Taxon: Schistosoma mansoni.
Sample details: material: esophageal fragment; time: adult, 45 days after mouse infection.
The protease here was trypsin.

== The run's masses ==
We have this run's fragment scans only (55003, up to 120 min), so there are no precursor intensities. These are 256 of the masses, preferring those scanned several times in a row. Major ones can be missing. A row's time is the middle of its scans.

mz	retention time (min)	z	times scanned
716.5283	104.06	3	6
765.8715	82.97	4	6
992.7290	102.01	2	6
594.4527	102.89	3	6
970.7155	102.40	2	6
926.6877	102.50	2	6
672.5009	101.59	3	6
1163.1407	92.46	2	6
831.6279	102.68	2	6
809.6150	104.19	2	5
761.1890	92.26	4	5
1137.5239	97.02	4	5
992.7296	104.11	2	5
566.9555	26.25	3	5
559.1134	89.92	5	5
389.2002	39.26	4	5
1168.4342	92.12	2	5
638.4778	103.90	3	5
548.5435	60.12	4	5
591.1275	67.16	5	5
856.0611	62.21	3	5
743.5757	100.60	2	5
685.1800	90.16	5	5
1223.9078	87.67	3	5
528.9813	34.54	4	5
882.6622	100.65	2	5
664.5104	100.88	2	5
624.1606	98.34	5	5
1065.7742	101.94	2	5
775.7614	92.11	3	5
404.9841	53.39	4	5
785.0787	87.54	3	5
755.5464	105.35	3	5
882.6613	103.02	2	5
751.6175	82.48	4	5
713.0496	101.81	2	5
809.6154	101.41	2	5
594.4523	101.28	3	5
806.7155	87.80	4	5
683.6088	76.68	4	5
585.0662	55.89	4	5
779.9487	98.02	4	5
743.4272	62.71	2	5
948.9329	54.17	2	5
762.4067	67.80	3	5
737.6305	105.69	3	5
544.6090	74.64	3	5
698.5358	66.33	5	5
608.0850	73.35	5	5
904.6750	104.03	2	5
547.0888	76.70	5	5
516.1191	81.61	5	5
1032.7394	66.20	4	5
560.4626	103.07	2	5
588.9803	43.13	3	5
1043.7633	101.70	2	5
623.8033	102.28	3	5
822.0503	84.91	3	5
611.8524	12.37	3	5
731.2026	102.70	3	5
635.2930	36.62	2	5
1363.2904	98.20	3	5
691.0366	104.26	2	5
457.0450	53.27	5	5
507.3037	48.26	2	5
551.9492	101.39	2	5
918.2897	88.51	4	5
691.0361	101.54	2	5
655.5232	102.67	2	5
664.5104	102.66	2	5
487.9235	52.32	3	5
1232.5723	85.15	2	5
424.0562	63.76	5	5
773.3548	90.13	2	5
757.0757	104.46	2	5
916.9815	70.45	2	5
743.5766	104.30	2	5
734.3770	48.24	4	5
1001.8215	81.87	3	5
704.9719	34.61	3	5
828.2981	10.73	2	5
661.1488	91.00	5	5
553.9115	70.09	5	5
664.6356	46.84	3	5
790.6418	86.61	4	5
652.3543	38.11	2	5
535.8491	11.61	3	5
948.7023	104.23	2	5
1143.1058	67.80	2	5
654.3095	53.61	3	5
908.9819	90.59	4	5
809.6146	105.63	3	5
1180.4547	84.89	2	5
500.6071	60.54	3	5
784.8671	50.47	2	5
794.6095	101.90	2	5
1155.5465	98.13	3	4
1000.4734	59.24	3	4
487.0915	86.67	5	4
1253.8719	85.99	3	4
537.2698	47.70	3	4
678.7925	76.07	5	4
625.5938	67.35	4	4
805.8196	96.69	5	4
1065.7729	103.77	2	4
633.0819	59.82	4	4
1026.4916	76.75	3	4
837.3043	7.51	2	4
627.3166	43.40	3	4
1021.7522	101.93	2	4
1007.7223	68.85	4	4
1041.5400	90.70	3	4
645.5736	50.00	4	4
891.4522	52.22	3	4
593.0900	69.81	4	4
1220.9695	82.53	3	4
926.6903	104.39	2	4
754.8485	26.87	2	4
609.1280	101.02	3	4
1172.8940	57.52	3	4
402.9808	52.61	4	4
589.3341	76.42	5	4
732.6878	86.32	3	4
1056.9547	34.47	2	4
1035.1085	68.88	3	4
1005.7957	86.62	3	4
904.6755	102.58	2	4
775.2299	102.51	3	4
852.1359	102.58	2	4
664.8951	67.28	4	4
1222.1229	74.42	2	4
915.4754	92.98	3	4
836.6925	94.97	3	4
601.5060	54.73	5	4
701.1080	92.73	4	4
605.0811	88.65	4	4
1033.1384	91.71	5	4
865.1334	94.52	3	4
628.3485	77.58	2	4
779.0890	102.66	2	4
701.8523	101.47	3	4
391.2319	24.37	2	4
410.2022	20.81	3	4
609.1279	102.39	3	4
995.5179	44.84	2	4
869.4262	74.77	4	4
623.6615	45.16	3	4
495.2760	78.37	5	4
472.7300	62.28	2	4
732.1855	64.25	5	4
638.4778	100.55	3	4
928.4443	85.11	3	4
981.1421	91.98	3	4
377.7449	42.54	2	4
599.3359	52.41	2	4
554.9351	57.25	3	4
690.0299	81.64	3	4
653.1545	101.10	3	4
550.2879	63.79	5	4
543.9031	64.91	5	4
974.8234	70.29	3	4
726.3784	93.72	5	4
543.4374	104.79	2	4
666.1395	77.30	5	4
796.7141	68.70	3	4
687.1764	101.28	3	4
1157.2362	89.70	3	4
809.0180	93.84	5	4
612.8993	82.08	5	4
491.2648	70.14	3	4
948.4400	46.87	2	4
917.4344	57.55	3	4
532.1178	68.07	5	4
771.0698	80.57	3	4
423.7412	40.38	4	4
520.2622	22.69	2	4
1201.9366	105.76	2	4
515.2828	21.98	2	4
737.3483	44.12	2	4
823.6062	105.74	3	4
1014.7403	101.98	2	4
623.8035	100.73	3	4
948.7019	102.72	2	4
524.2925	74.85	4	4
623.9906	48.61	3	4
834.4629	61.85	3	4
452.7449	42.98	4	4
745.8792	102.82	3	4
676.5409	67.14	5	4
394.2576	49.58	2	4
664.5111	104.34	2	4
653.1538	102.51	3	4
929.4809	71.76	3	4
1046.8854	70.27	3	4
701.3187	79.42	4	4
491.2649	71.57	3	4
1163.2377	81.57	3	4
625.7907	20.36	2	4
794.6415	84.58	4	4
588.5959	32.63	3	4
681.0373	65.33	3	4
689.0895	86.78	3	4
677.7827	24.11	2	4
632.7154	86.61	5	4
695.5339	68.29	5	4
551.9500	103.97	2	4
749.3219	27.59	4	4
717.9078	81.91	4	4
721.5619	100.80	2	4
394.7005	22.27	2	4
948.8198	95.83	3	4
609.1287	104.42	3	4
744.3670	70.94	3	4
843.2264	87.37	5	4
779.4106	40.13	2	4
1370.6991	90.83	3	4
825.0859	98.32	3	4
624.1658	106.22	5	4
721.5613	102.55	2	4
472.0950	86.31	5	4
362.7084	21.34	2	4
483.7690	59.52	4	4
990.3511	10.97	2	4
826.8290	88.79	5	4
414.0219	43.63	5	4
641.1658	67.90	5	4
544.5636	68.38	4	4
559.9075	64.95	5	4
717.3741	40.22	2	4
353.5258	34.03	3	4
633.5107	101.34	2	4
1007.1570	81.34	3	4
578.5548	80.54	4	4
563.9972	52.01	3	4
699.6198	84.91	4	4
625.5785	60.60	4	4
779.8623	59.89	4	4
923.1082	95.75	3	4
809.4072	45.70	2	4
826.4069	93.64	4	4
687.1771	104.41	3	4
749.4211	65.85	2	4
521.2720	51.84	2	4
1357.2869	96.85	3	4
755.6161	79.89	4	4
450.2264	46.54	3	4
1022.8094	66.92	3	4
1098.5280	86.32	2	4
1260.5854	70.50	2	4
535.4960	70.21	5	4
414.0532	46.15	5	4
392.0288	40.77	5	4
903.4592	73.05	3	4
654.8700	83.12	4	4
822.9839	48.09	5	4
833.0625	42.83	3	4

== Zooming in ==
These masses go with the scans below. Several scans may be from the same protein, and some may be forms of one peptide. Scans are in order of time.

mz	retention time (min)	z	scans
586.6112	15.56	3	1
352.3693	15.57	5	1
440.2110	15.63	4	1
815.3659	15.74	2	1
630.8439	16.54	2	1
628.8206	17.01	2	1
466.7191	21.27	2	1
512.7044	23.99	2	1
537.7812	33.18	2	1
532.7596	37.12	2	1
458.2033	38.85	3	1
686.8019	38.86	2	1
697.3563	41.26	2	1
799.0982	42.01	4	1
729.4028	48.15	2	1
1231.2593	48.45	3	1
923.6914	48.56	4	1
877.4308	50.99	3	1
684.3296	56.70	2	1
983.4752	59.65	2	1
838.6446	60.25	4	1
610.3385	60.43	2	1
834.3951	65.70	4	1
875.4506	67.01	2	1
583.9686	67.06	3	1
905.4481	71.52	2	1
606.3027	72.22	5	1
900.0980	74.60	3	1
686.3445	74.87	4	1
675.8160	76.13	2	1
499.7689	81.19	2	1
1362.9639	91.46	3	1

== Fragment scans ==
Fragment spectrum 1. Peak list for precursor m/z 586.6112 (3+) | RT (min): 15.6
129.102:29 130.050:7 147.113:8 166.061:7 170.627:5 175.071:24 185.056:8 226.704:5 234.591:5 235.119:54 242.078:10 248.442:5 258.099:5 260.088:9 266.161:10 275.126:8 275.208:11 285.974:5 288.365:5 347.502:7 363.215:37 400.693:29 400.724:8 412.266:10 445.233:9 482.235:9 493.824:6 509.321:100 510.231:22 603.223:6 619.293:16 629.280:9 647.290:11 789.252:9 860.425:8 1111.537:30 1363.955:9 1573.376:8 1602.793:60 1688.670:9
Sequence: DSGLHHPSDSTDPHKK [0.90]
Identified fragments:
y1-H2O+ 129.102
y1+ 147.113
a2+ 175.071
b2-H2O+ 185.056
b3-H2O+ 242.078
b3+ 260.088
y2+ 275.208
int PHK 363.215
y3+ 412.266
int GLHH 445.233
a5+ 482.235
y4+ 509.321
b5+ 510.231
int PSDSTD 603.223
a6+ 619.293
b6-H2O+ 629.280
b6+ 647.290
y10+ 1111.537

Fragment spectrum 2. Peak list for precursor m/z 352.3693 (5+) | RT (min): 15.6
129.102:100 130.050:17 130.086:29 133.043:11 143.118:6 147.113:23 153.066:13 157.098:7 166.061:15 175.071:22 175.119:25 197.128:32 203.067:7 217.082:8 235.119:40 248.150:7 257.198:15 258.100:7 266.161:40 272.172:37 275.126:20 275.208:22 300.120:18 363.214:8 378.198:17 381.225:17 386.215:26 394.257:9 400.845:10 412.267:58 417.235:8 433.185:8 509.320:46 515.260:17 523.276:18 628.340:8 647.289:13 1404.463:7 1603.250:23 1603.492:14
Same neutral mass as scan 1, at another charge and at about the same time. Shared peaks include scan 1's b6+, y1+, y2+, y3+ and y4+.
Sequence: DSGLHHPSDSTDPHKK [0.90]
Identified fragments:
y1-H2O+ 129.102
y1-NH3+ 130.086
y1+ 147.113
a2+ 175.071
b2+ 203.067
y2-H2O+ 257.198
y2+ 275.208
int PSD 300.120
int PHK 363.214
y3-H2O+ 394.257
y3+ 412.267
y4+ 509.320
b6+ 647.289

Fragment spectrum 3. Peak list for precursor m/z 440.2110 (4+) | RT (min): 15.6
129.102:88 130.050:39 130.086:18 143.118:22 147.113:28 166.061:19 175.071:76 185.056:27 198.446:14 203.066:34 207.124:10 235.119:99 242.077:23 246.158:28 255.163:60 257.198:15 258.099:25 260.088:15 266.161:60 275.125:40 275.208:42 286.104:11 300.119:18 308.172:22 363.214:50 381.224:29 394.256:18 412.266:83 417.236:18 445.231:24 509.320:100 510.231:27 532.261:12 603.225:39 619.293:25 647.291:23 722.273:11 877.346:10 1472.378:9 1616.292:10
Same neutral mass as scan 1, in a different charge state and at about the same time. Recurring here: that scan's b3+, b5+, b6+, y1+, y2+, y3+ and y4+.
Sequence: DSGLHHPSDSTDPHKK [0.99]
Identified fragments:
y1-H2O+ 129.102
y1-NH3+ 130.086
y1+ 147.113
a2+ 175.071
b2-H2O+ 185.056
b2+ 203.066
int HP-CO 207.124
int HP 235.119
b3-H2O+ 242.077
y4++ 255.163
y2-H2O+ 257.198
b3+ 260.088
int HK 266.161
int HH 275.125
y2+ 275.208
int PSD 300.119
int GLH 308.172
int PHK 363.214
y3-H2O+ 394.256
y3+ 412.266
int GLHH 445.231
y4+ 509.320
b5+ 510.231
int PSDSTD 603.225
a6+ 619.293
b6+ 647.291

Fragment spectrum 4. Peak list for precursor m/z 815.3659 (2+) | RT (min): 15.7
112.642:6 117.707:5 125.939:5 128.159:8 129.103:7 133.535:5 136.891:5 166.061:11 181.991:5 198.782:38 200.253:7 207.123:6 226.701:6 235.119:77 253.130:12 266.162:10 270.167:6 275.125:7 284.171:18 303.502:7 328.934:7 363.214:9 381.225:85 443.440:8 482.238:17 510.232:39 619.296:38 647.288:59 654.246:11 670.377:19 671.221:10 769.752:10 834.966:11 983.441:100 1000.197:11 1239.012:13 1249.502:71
Relative to scan 2, the neutral mass is about 128.09 Da lighter. The peaks in common include that scan's b6+. Shifted by that mass: that scan's y3+ to 284.171 (y2+ here), y4+ to 381.225 (y3+ here).
Sequence: DSGLHHPSDSTDPHK [0.90]
Identified fragments:
y1-H2O+ 129.103
int HP-CO 207.123
int HP 235.119
y2-H2O+ 266.162
int HH 275.125
y2+ 284.171
y3-H2O+ 363.214
y3+ 381.225
a5+ 482.238
b5+ 510.232
a6+ 619.296
b6+ 647.288
y9+ 983.441
b12+ 1249.502

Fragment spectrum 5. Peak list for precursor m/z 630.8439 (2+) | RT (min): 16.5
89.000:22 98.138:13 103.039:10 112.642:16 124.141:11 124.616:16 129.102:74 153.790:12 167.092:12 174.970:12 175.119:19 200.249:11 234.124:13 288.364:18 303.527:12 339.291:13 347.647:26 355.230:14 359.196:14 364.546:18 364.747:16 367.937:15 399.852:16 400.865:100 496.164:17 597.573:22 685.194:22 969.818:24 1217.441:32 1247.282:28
Sequence: unknown

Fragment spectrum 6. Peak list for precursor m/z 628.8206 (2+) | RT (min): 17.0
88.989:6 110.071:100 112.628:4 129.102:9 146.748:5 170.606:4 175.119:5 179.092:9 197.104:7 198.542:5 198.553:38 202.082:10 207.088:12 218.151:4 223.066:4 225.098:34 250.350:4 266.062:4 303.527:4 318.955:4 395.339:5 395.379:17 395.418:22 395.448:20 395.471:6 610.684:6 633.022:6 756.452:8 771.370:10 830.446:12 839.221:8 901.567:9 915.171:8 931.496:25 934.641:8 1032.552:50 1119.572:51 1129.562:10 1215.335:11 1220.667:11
Sequence: HSTTSQAIQAGR [0.90]
Identified fragments:
immonium H 110.071
y1+ 175.119
a2+ 197.104
b2-H2O+ 207.088
b2+ 225.098
y8+ 830.446
y9+ 931.496
y10+ 1032.552
y11+ 1119.572

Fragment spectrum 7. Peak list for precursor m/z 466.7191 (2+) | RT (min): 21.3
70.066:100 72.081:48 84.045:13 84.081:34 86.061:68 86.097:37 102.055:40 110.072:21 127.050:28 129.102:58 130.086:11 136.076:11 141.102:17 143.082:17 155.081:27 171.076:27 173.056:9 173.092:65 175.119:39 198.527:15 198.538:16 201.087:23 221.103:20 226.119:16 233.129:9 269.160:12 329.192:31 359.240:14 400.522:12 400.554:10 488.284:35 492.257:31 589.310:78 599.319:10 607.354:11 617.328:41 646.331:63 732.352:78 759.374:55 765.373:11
Sequence: AEDEELAR [0.99]
Identified fragments:
immonium E-H2O 84.045
immonium L/I 86.097
immonium E 102.055
a2+ 173.092
y1+ 175.119
b2+ 201.087
y3+ 359.240
y4+ 488.284
y5-H2O+ 599.319
y5+ 617.328
y6+ 732.352

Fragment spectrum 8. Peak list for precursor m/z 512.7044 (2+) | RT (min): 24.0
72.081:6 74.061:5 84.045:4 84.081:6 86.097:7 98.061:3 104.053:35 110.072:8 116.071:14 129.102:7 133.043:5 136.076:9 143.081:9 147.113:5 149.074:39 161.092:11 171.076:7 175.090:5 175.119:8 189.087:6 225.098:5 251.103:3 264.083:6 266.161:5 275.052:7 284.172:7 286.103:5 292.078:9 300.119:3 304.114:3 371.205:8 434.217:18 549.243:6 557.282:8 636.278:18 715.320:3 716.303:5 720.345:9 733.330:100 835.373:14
Sequence: MC(cam)PSDVC(cam)R [0.99]
Identified fragments:
immonium V 72.081
immonium M 104.053
immonium C(cam) 133.043
y1+ 175.119
a2+ 264.083
b2+ 292.078
int PSD 300.119
y3+ 434.217
y4+ 549.243
y5+ 636.278
y6-H2O+ 715.320
y6-NH3+ 716.303
y6+ 733.330

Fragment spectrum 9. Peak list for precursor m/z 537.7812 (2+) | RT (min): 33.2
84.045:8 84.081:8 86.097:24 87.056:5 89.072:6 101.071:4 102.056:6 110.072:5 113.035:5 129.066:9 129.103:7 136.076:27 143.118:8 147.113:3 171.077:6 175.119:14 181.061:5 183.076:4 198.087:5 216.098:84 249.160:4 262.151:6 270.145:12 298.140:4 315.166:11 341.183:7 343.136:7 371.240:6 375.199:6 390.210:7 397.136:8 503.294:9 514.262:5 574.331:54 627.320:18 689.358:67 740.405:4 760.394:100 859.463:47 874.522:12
Sequence: TNVADALQSR [0.99]
Identified fragments:
immonium Q-NH3 84.045
immonium L/I 86.097
immonium N 87.056
immonium Q 101.071
y1+ 175.119
b2-H2O+ 198.087
b2+ 216.098
y2+ 262.151
b3-NH3+ 298.140
b3+ 315.166
y3+ 390.210
y4+ 503.294
y5+ 574.331
y6+ 689.358
y7+ 760.394
y8+ 859.463

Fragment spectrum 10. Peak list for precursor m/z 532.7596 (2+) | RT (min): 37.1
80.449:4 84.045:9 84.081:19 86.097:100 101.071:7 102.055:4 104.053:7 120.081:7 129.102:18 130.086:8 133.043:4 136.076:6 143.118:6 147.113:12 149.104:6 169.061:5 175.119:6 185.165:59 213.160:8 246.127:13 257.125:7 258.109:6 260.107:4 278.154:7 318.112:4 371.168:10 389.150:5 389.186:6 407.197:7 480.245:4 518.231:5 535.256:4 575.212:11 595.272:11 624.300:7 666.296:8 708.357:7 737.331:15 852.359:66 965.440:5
Sequence: VIDAMQEMK [0.99]
Identified fragments:
immonium E-H2O 84.045
immonium K-NH3 84.081
immonium L/I 86.097
immonium Q 101.071
immonium E 102.055
immonium M 104.053
y1-H2O+ 129.102
y1-NH3+ 130.086
y1+ 147.113
a2+ 185.165
b2+ 213.160
int QE 258.109
int MQ 260.107
y2+ 278.154
int DAM 318.112
int MQE 389.150
y3-H2O+ 389.186
y3+ 407.197
y4-NH3+ 518.231
y4+ 535.256
y5+ 666.296
y6+ 737.331
y7+ 852.359
y8+ 965.440

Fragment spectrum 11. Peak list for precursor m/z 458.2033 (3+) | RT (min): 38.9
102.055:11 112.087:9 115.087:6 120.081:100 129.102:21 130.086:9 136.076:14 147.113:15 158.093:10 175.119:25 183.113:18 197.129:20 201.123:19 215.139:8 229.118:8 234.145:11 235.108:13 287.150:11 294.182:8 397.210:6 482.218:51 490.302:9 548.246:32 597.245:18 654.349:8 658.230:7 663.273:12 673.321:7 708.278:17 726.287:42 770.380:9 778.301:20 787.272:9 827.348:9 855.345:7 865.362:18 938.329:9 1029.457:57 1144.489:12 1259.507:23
Sequence: LDDFREDC(cam)FR [0.99]
Identified fragments:
immonium E 102.055
immonium R-NH3 112.087
immonium F 120.081
y1-NH3+ 158.093
y1+ 175.119
a2+ 201.123
b2+ 229.118
y3+ 482.218
int DFRE 548.246
y4+ 597.245
y5-H2O+ 708.278
y5+ 726.287
y6-NH3+ 865.362
y7+ 1029.457
y8+ 1144.489
y9+ 1259.507

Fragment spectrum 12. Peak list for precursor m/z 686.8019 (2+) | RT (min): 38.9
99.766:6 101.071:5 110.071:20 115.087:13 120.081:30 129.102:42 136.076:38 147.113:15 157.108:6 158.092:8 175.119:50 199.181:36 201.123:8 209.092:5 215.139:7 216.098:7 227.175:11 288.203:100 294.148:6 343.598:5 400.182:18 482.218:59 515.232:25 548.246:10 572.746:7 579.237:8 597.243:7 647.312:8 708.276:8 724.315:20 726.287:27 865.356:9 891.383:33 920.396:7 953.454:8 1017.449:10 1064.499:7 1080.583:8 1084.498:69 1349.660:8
Same neutral mass as scan 11, at another charge and at about the same time. Recurring here: that scan's y1+, y3+, y4+ and y5+.
Sequence: LDDFREDC(cam)FR [0.99]
Identified fragments:
immonium F 120.081
y1-H2O+ 157.108
y1-NH3+ 158.092
y1+ 175.119
a2+ 201.123
y3+ 482.218
y7++ 515.232
int DFRE 548.246
y8++ 572.746
y4-H2O+ 579.237
y4+ 597.243
b5+ 647.312
y5-H2O+ 708.276
y5+ 726.287
y6-NH3+ 865.356
b7+ 891.383

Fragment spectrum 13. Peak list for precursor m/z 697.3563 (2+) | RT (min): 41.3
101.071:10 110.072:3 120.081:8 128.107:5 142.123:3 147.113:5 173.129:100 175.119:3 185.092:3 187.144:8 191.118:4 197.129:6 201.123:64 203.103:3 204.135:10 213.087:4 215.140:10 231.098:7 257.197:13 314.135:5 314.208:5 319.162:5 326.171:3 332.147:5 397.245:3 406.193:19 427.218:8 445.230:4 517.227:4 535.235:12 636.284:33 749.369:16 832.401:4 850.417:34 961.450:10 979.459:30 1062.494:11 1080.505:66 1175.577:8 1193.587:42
Sequence: TVITETLTESDGK [0.99]
Identified fragments:
y1+ 147.113
a2+ 173.129
int IT-CO 187.144
int IT-H2O 197.129
b2+ 201.123
int TE-CO 203.103
y2+ 204.135
int TE-H2O 213.087
int IT 215.140
int TE 231.098
int TET-H2O 314.135
b3+ 314.208
y3+ 319.162
int TET 332.147
b4-H2O+ 397.245
y4+ 406.193
int ITET 445.230
y5-H2O+ 517.227
y5+ 535.235
y6+ 636.284
y7+ 749.369
y8-H2O+ 832.401
y8+ 850.417
y9-H2O+ 961.450
y9+ 979.459
y10-H2O+ 1062.494
y10+ 1080.505
y11-H2O+ 1175.577
y11+ 1193.587

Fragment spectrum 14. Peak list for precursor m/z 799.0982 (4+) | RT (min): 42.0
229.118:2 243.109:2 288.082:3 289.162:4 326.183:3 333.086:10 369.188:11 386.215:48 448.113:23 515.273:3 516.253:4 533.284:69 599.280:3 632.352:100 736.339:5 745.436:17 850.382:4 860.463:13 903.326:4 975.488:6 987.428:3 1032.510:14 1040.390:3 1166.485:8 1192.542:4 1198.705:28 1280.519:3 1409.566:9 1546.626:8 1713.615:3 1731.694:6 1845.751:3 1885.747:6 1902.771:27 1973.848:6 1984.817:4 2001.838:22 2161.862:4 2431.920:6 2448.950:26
Sequence: DLNQQHNSNDNEHGGAGGGVC(cam)GDDIVFPGGR [0.99]
Identified fragments:
b2+ 229.118
int NQ 243.109
int GDD 288.082
y3+ 289.162
int C(cam)GD 333.086
y4-NH3+ 369.188
y4+ 386.215
int C(cam)GDD 448.113
y5-NH3+ 516.253
y5+ 533.284
b5+ 599.280
y6+ 632.352
b6+ 736.339
y7+ 745.436
b7+ 850.382
y8+ 860.463
y9+ 975.488
y10+ 1032.510
b10+ 1166.485
y11+ 1192.542
b11+ 1280.519
b12+ 1409.566
b13+ 1546.626
b16+ 1731.694
b18+ 1845.751
b19-NH3+ 1885.747
b19+ 1902.771
a20+ 1973.848
b20-NH3+ 1984.817
b20+ 2001.838
b21+ 2161.862
b24-NH3+ 2431.920
b24+ 2448.950

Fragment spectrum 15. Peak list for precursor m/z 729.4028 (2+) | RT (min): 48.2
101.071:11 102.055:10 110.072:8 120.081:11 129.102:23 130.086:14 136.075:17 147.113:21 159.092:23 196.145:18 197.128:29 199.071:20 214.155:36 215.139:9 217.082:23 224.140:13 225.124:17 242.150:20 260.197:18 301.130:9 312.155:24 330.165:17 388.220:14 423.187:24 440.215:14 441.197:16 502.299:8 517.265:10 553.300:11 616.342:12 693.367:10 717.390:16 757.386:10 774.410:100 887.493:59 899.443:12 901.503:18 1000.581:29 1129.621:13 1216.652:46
Sequence: QLSELLGTNNQLK [0.99]
Identified fragments:
a1+ 101.071
immonium E 102.055
y1-H2O+ 129.102
y1-NH3+ 130.086
y1+ 147.113
int SE-H2O 199.071
a2+ 214.155
int SE 217.082
b2-H2O+ 224.140
b2-NH3+ 225.124
b2+ 242.150
y2+ 260.197
b3-NH3+ 312.155
int LSE 330.165
b4-H2O+ 440.215
b4-NH3+ 441.197
y4+ 502.299
b5-H2O+ 553.300
y5+ 616.342
y6+ 717.390
y7-NH3+ 757.386
y7+ 774.410
y8+ 887.493
y9+ 1000.581
y10+ 1129.621
y11+ 1216.652

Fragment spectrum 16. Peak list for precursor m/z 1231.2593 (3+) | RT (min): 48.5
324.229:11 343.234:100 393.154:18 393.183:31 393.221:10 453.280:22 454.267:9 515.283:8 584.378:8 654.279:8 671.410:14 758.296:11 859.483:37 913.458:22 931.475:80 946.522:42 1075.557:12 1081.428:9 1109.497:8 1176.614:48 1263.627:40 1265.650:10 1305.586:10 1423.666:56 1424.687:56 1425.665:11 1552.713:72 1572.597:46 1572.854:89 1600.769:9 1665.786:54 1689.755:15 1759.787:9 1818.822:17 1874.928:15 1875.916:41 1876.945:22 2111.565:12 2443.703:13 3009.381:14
Sequence: TDSPTTSKLPSDNQTDQPLLEC(cam)STESSTSLQPVK [0.90]
Identified fragments:
int PLL 324.229
y3+ 343.234
y4-H2O+ 453.280
y4-NH3+ 454.267
int PTTSK 515.283
y5+ 584.378
y6+ 671.410
y8+ 859.483
b9-H2O+ 913.458
b9+ 931.475
y9+ 946.522
y10+ 1075.557
y11+ 1176.614
y12+ 1263.627
y13+ 1423.666
y14+ 1552.713
y15+ 1665.786
y17+ 1875.916

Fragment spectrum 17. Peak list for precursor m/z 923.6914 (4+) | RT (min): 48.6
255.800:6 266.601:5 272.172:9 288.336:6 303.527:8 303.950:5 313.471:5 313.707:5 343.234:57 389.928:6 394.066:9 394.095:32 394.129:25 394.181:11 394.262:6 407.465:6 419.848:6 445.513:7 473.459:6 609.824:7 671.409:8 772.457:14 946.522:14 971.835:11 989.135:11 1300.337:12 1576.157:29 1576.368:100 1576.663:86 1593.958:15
The same neutral mass as scan 16, in a different charge state and at about the same time. Shared peaks include that scan's y3+, y6+ and y9+.
Sequence: TDSPTTSKLPSDNQTDQPLLEC(cam)STESSTSLQPVK [0.60] / none of these [0.40]
Identified fragments:
y3+ 343.234
y6+ 671.409
y7+ 772.457
y9+ 946.522

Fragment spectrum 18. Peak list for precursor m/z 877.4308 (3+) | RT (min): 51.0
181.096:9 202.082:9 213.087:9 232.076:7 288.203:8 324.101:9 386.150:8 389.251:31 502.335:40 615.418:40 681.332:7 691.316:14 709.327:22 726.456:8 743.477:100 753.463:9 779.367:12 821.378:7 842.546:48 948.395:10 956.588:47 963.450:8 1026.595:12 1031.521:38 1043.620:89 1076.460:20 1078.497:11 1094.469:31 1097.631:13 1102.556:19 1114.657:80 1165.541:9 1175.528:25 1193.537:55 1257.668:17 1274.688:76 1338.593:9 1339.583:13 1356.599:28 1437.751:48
Sequence: ETINNHPC(cam)QVYC(cam)ASNVQIITLR [0.99]
Identified fragments:
int SN 202.082
b2-H2O+ 213.087
int C(cam)A 232.076
y2+ 288.203
int YC(cam) 324.101
int PC(cam)Q 386.150
y3+ 389.251
y4+ 502.335
y5+ 615.418
a6+ 681.332
b6-H2O+ 691.316
b6+ 709.327
y6-NH3+ 726.456
y6+ 743.477
y7+ 842.546
b8-H2O+ 948.395
y8+ 956.588
y9-NH3+ 1026.595
y9+ 1043.620
b9-H2O+ 1076.460
b9+ 1094.469
y10-NH3+ 1097.631
y10+ 1114.657
a10+ 1165.541
b10-H2O+ 1175.528
b10+ 1193.537
y11-NH3+ 1257.668
y11+ 1274.688
b11-H2O+ 1338.593
b11-NH3+ 1339.583
b11+ 1356.599
y12+ 1437.751

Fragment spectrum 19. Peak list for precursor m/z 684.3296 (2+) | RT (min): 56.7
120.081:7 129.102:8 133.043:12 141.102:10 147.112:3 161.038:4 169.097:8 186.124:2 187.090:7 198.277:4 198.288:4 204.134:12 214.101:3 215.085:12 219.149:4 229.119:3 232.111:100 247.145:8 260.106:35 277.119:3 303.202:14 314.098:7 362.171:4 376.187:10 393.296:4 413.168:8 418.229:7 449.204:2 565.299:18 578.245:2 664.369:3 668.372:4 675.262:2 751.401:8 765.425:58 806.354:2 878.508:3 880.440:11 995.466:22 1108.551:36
Sequence: C(cam)VIDESVFDVGK [0.99]
Identified fragments:
immonium F 120.081
y1-H2O+ 129.102
a1+ 133.043
y1+ 147.112
y2-H2O+ 186.124
y2+ 204.134
int ID 229.119
a2+ 232.111
b2+ 260.106
y3+ 303.202
int VFD 362.171
y4+ 418.229
int SVFD 449.204
y5+ 565.299
y6+ 664.369
y7+ 751.401
y8+ 880.440
y9+ 995.466
y10+ 1108.551
Another precursor seems to contribute: VFEILPPPPTTR, charge 2, m/z 683.89; its peaks: b2+ 247.145, b3+ 376.187, y6+ 668.372, y7+ 765.425, y8+ 878.508

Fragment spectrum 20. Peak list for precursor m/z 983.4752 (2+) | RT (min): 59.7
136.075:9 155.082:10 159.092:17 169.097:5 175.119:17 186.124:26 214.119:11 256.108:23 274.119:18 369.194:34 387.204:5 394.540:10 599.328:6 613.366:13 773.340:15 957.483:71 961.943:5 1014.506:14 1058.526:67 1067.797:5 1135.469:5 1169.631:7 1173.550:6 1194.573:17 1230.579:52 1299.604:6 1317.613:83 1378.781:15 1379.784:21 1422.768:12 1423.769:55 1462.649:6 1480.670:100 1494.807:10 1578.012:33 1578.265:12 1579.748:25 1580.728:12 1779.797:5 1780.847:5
Sequence: WSIVYSGDTPSC(cam)PELVR [0.99]
Identified fragments:
immonium Y 136.075
immonium W 159.092
y1+ 175.119
b2-H2O+ 256.108
b2+ 274.119
b3-H2O+ 369.194
b3+ 387.204
y5+ 613.366
y8+ 957.483
y9+ 1058.526
y10+ 1173.550
y11+ 1230.579
y12-H2O+ 1299.604
y12+ 1317.613
y13+ 1480.670
y14+ 1579.748

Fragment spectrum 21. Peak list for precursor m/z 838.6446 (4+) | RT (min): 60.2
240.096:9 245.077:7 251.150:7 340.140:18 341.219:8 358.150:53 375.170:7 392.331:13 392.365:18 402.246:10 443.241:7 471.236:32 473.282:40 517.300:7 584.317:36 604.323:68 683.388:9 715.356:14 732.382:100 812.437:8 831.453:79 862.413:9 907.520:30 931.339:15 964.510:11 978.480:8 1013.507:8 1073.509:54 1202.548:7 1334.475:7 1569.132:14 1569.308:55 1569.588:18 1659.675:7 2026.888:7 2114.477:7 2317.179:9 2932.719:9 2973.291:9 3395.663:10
Sequence: GYHLIVENSPGHYGALYDEEQM(ox)VQMAVQR at M+1 [0.50] / GYHLIVENSP(ox)GHYGALYDEEQMVQMAVQR at M+1 [0.40]
Identified fragments, taking the likeliest candidate:
int DE 245.077
int HL 251.150
b3-H2O+ 340.140
b3+ 358.150
int QM(ox)V 375.170
y3+ 402.246
a4+ 443.241
b4+ 471.236
y4+ 473.282
b5+ 584.317
y5+ 604.323
b6+ 683.388
y6-NH3+ 715.356
y6+ 732.382
b7+ 812.437
y7+ 831.453
y8+ 978.480
b9+ 1013.507

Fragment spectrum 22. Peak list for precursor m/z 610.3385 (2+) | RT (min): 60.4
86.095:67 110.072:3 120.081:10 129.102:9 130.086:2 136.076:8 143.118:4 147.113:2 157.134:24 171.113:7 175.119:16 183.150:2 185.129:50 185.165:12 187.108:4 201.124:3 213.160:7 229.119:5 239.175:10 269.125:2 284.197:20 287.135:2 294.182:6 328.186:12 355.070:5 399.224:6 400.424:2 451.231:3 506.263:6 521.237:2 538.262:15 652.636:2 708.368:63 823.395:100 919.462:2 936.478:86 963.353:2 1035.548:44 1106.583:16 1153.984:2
Sequence: LAVLDVASFER [0.99]
Identified fragments:
immonium L/I 86.095
immonium F 120.081
int AV-CO 143.118
a2+ 157.134
int AV 171.113
y1+ 175.119
b2+ 185.129
int VL-CO 185.165
int LD-CO 201.124
int VL 213.160
int LD 229.119
b3+ 284.197
y2-NH3+ 287.135
int VLD 328.186
int AVLD 399.224
y3+ 451.231
y4-NH3+ 521.237
y4+ 538.262
y6+ 708.368
y7+ 823.395
y8+ 936.478
y9+ 1035.548
y10+ 1106.583

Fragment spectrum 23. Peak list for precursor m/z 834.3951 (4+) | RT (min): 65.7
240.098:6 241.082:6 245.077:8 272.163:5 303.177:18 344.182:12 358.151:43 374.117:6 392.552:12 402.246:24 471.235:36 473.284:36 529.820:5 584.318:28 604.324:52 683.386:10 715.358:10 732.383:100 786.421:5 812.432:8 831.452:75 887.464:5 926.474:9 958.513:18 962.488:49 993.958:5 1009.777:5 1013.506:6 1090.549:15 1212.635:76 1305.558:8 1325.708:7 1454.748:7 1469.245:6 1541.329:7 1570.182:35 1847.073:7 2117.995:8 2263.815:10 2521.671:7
Sequence: GYHLIVENSPGHYGALYDEEQMVQMAVQR [0.99]
Identified fragments:
int DE 245.077
y2+ 303.177
b3+ 358.151
int DEE 374.117
y3+ 402.246
b4+ 471.235
y4+ 473.284
b5+ 584.318
y5+ 604.324
b6+ 683.386
y6-NH3+ 715.358
y6+ 732.383
b7+ 812.432
y7+ 831.452
b8+ 926.474
y8+ 962.488
b9+ 1013.506
y9+ 1090.549

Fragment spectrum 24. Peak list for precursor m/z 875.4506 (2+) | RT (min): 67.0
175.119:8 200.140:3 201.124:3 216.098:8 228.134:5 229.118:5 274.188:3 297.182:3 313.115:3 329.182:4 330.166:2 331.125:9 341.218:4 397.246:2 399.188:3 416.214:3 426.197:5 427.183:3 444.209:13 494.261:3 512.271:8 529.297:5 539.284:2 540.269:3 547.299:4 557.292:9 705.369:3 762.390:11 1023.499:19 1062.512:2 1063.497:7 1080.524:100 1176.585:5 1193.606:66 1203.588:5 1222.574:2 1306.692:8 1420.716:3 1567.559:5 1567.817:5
Sequence: IDTNLLGFNGSASWVR [0.99]
Identified fragments:
y1+ 175.119
int NL-CO 200.140
a2+ 201.124
int TN 216.098
int NL 228.134
b2+ 229.118
y2+ 274.188
int DTN-H2O 313.115
int TNL 329.182
b3+ 330.166
int DTN 331.125
int NLL 341.218
a4+ 416.214
b4-H2O+ 426.197
b4-NH3+ 427.183
b4+ 444.209
a5+ 529.297
b5-H2O+ 539.284
b5-NH3+ 540.269
y4+ 547.299
b5+ 557.292
y6+ 705.369
y7+ 762.390
y9+ 1023.499
y10-H2O+ 1062.512
y10-NH3+ 1063.497
y10+ 1080.524
y11-NH3+ 1176.585
y11+ 1193.606
y12+ 1306.692

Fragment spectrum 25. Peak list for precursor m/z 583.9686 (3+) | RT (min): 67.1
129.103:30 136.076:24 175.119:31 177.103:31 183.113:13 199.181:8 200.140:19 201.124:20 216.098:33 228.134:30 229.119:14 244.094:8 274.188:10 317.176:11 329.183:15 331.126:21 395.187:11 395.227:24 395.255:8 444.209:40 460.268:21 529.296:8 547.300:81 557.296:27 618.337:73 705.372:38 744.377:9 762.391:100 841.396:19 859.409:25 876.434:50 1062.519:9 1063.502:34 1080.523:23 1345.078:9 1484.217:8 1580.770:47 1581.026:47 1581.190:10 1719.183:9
Same neutral mass as scan 24, at another charge and at about the same time. Shared peaks include scan 24's b4+, b5+, y1+, y2+, y4+, y6+, y7+ and y10+.
Sequence: IDTNLLGFNGSASWVR [0.99]
Identified fragments:
y1+ 175.119
int NL-CO 200.140
a2+ 201.124
int TN 216.098
int NL 228.134
b2+ 229.119
y2+ 274.188
int TNL 329.183
int DTN 331.126
b4+ 444.209
y3+ 460.268
a5+ 529.296
y4+ 547.300
b5+ 557.296
y5+ 618.337
y6+ 705.372
y7-H2O+ 744.377
y7+ 762.391
y8-NH3+ 859.409
y8+ 876.434
y10-H2O+ 1062.519
y10-NH3+ 1063.502
y10+ 1080.523

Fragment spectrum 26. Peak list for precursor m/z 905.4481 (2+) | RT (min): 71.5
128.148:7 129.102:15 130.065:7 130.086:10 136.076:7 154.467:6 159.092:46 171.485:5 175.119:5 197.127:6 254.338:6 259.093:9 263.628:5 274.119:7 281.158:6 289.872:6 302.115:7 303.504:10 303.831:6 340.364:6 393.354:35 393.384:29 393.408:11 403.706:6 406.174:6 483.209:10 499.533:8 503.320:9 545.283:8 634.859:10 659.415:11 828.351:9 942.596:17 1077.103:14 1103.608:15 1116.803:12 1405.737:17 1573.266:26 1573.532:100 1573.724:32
Sequence: MSWDC(cam)TSGLLGVALTAK [0.90]
Identified fragments:
y1-H2O+ 129.102
y1-NH3+ 130.086
immonium W 159.092
y5+ 503.320
y7+ 659.415
y10+ 942.596
y14+ 1405.737

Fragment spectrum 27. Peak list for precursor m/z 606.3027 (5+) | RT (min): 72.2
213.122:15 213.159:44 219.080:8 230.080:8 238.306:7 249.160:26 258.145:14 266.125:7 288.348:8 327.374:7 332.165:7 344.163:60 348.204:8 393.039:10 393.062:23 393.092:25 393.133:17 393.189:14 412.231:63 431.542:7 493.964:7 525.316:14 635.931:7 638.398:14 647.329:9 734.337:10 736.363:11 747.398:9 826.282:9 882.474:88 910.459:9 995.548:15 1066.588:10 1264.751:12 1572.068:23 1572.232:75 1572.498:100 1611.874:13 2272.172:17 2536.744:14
Sequence: VLYPLHYHVWNNDYM(ox)ALDELLHQK [0.90]
Identified fragments:
b2+ 213.159
y2-NH3+ 258.145
int M(ox)AL 332.165
int PLH 348.204
y3+ 412.231
y4+ 525.316
y5+ 638.398
int PLHYHV 747.398
y7+ 882.474
y8+ 995.548
y9+ 1066.588

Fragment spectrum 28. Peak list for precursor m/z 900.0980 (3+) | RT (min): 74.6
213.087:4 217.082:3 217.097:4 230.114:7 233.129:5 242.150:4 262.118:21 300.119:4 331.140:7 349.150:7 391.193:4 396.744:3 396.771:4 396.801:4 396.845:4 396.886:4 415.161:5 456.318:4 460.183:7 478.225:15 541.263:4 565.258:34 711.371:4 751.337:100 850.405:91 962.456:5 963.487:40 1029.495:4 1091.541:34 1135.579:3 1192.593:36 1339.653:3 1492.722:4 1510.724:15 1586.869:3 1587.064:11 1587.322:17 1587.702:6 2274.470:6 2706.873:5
Sequence: FNSEPDSIQGIGNFTQIVWSSSER [0.99]
Identified fragments:
int PD 213.087
int SE 217.082
int TQ 230.114
int IQ 242.150
b2+ 262.118
int PDS 300.119
b3-H2O+ 331.140
b3+ 349.150
y3+ 391.193
b4-H2O+ 460.183
y4+ 478.225
int PDSIQ 541.263
y5+ 565.258
y6+ 751.337
y7+ 850.405
y8+ 963.487
y9+ 1091.541
y10+ 1192.593
y11+ 1339.653
y13-H2O+ 1492.722
y13+ 1510.724

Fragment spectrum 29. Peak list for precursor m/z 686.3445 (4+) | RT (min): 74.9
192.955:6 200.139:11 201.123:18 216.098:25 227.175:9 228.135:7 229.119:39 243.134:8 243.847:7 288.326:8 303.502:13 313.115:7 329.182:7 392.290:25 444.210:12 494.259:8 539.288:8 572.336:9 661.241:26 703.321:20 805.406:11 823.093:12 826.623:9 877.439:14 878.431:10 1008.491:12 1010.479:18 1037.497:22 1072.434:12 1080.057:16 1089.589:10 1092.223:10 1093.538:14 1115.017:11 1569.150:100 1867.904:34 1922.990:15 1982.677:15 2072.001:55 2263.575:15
Sequence: IDTNLLGFN(deam)GSASWVRGHLSYMFR [0.80] / IDTNLLGFNGSASWVRGHLSYMFR at M+1 [0.10]
Identified fragments, taking the likeliest candidate:
a2+ 201.123
int GSA 216.098
b2+ 229.119
int TNL 329.182
b4+ 444.210
b5-H2O+ 539.288
y5+ 703.321
y13++ 805.406
y15++ 877.439
y17++ 1008.491
y8+ 1010.479
y19++ 1093.538

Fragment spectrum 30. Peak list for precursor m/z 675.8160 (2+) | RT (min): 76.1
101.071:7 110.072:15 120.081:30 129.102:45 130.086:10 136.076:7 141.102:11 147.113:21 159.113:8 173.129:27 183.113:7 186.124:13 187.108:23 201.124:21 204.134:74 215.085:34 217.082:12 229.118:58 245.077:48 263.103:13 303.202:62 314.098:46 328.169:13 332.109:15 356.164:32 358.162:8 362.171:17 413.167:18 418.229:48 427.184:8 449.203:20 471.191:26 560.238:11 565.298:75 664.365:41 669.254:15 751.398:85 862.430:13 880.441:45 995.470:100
Against scan 19, this peptide measures about 17.03 Da lighter. Shared peaks include that scan's y2+, y3+, y4+, y5+, y6+, y7+, y8+ and y9+.
Sequence: C(pyrocam)VIDESVFDVGK [0.70] / none of these [0.30]
Identified fragments:
immonium F 120.081
y1-H2O+ 129.102
y1-NH3+ 130.086
y1+ 147.113
y2-H2O+ 186.124
y2-NH3+ 187.108
int ID-CO 201.124
y2+ 204.134
a2+ 215.085
int ES 217.082
int ID 229.118
int DE 245.077
int FD 263.103
y3+ 303.202
int DES-H2O 314.098
a3+ 328.169
int DES 332.109
b3+ 356.164
int IDE 358.162
int VFD 362.171
y4+ 418.229
int SVFD 449.203
b4+ 471.191
y5+ 565.298
y6+ 664.365
b6-H2O+ 669.254
y7+ 751.398
y8-H2O+ 862.430
y8+ 880.441
y9+ 995.470

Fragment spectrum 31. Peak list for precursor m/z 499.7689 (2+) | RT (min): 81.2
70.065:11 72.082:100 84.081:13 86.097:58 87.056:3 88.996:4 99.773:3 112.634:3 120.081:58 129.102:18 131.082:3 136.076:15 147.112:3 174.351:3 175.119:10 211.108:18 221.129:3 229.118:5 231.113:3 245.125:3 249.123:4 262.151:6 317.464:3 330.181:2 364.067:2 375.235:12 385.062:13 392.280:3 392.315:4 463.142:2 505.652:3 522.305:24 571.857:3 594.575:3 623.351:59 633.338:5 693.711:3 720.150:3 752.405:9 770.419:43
Sequence: (ac)-SVFTFLSR [0.99]
Identified fragments:
immonium V 72.082
immonium L/I 86.097
immonium F 120.081
y1+ 175.119
b2-H2O+ 211.108
int FT-CO 221.129
b2+ 229.118
int FT-H2O 231.113
y2-NH3+ 245.125
int FT 249.123
y2+ 262.151
y3+ 375.235
y4+ 522.305
y5+ 623.351
y6-H2O+ 752.405
y6+ 770.419

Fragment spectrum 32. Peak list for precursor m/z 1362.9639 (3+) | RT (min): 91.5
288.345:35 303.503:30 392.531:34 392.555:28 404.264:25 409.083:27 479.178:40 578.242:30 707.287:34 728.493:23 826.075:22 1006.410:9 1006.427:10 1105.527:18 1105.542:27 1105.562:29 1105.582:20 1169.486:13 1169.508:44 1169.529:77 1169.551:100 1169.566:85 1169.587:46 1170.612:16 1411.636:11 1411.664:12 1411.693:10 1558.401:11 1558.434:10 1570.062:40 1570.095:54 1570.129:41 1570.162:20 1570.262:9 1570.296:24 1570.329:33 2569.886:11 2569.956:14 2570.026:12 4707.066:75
Sequence: ADEYVEPEEAWMQQAIAASLSLDGAEIPVTSADAAYM(ox)K [0.60] / none of these [0.40]
Identified fragments:
b4+ 479.178
b5+ 578.242
b6+ 707.287
y11-CH4SO+ 1105.542
y11+ 1169.551
y13+ 1411.664

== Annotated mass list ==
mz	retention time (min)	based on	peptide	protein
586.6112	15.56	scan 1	DSGLHHPSDSTDPHKK	ANK_REP_REGION domain-containing protein (A0A3Q0KJ74)
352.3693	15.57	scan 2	DSGLHHPSDSTDPHKK	ANK_REP_REGION domain-containing protein (A0A3Q0KJ74)
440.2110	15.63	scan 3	DSGLHHPSDSTDPHKK	ANK_REP_REGION domain-containing protein (A0A3Q0KJ74)
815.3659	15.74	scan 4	DSGLHHPSDSTDPHK	ANK_REP_REGION domain-containing protein (A0A3Q0KJ74)
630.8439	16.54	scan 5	unassigned	-
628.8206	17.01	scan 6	HSTTSQAIQAGR	ribonuclease Z (A0A3Q0KDY9)
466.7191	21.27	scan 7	AEDEELAR	ANK_REP_REGION domain-containing protein (A0A3Q0KJ74)
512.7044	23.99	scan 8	MC(cam)PSDVC(cam)R	ANK_REP_REGION domain-containing protein (A0A3Q0KJ74)
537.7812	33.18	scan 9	TNVADALQSR	cAMP-dependent protein kinase type II regulatory subunit (A0A3Q0KLT7)
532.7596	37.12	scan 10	VIDAMQEMK	cAMP-dependent protein kinase type II regulatory subunit (A0A3Q0KLT7)
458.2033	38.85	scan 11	LDDFREDC(cam)FR	Venom allergen-like (VAL) 11 protein (G4VC56)
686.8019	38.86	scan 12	LDDFREDC(cam)FR	Venom allergen-like (VAL) 11 protein (G4VC56)
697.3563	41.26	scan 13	TVITETLTESDGK	Venom allergen-like (VAL) 11 protein (G4VC56)
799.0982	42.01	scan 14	DLNQQHNSNDNEHGGAGGGVC(cam)GDDIVFPGGR	ANK_REP_REGION domain-containing protein (A0A3Q0KJ74)
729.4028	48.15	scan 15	QLSELLGTNNQLK	cAMP-dependent protein kinase type II regulatory subunit (A0A3Q0KLT7)
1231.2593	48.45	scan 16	TDSPTTSKLPSDNQTDQPLLEC(cam)STESSTSLQPVK	ANK_REP_REGION domain-containing protein (A0A3Q0KJ74)
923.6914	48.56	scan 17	TDSPTTSKLPSDNQTDQPLLEC(cam)STESSTSLQPVK (uncertain)	ANK_REP_REGION domain-containing protein (A0A3Q0KJ74), if the peptide is right
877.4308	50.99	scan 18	ETINNHPC(cam)QVYC(cam)ASNVQIITLR	ANK_REP_REGION domain-containing protein (A0A3Q0KJ74)
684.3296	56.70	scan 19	C(cam)VIDESVFDVGK	ANK_REP_REGION domain-containing protein (A0A3Q0KJ74)
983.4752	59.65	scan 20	WSIVYSGDTPSC(cam)PELVR	ribonuclease Z (A0A3Q0KDY9)
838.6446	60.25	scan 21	GYHLIVENSPGHYGALYDEEQM(ox)VQMAVQR at M+1 (site uncertain)	ANK_REP_REGION domain-containing protein (A0A3Q0KJ74)
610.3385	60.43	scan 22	LAVLDVASFER	cAMP-dependent protein kinase type II regulatory subunit (A0A3Q0KLT7)
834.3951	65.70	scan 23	GYHLIVENSPGHYGALYDEEQMVQMAVQR	ANK_REP_REGION domain-containing protein (A0A3Q0KJ74)
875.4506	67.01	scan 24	IDTNLLGFNGSASWVR	ANK_REP_REGION domain-containing protein (A0A3Q0KJ74)
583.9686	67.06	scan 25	IDTNLLGFNGSASWVR	ANK_REP_REGION domain-containing protein (A0A3Q0KJ74)
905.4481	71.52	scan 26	MSWDC(cam)TSGLLGVALTAK	ribonuclease Z (A0A3Q0KDY9)
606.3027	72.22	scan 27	VLYPLHYHVWNNDYM(ox)ALDELLHQK	ANK_REP_REGION domain-containing protein (A0A3Q0KJ74)
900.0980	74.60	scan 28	FNSEPDSIQGIGNFTQIVWSSSER	Venom allergen-like (VAL) 11 protein (G4VC56)
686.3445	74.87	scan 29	IDTNLLGFN(deam)GSASWVRGHLSYMFR (uncertain)	ANK_REP_REGION domain-containing protein (A0A3Q0KJ74)
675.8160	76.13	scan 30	C(pyrocam)VIDESVFDVGK (uncertain)	ANK_REP_REGION domain-containing protein (A0A3Q0KJ74), if the peptide is right
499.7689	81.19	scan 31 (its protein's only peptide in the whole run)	(ac)-SVFTFLSR	proline--tRNA ligase (A0A3Q0KDH6) (rests on one peptide)
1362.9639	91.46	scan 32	ADEYVEPEEAWMQQAIAASLSLDGAEIPVTSADAAYM(ox)K (uncertain)	ANK_REP_REGION domain-containing protein (A0A3Q0KJ74), if the peptide is right

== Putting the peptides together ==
- Scans 1, 2, 3, 4, 7, 8, 14, 16, 18, 19, 21, 23, 24, 25, 27 and 29: 12 peptides of ANK_REP_REGION domain-containing protein (A0A3Q0KJ74). These scans cover residues 8-31, 141-148, 158-181, 279-300, 312-342, 496-586 and 669-676 of its 685 residues. Scans 17, 30 and 32 may belong here too.
- Scans 6, 20 and 26: 3 peptides of ribonuclease Z (A0A3Q0KDY9). These scans cover residues 90-106, 674-690 and 717-728 of its 839 residues.
- Scans 9, 10, 15 and 22: 4 peptides of cAMP-dependent protein kinase type II regulatory subunit (A0A3Q0KLT7). These scans cover residues 110-118, 235-244, 315-325 and 344-356 of its 363 residues.
- Scans 11, 12, 13 and 28: 3 peptides of Venom allergen-like (VAL) 11 protein (G4VC56). These scans cover residues 4-13, 174-186 and 353-376 of its 423 residues.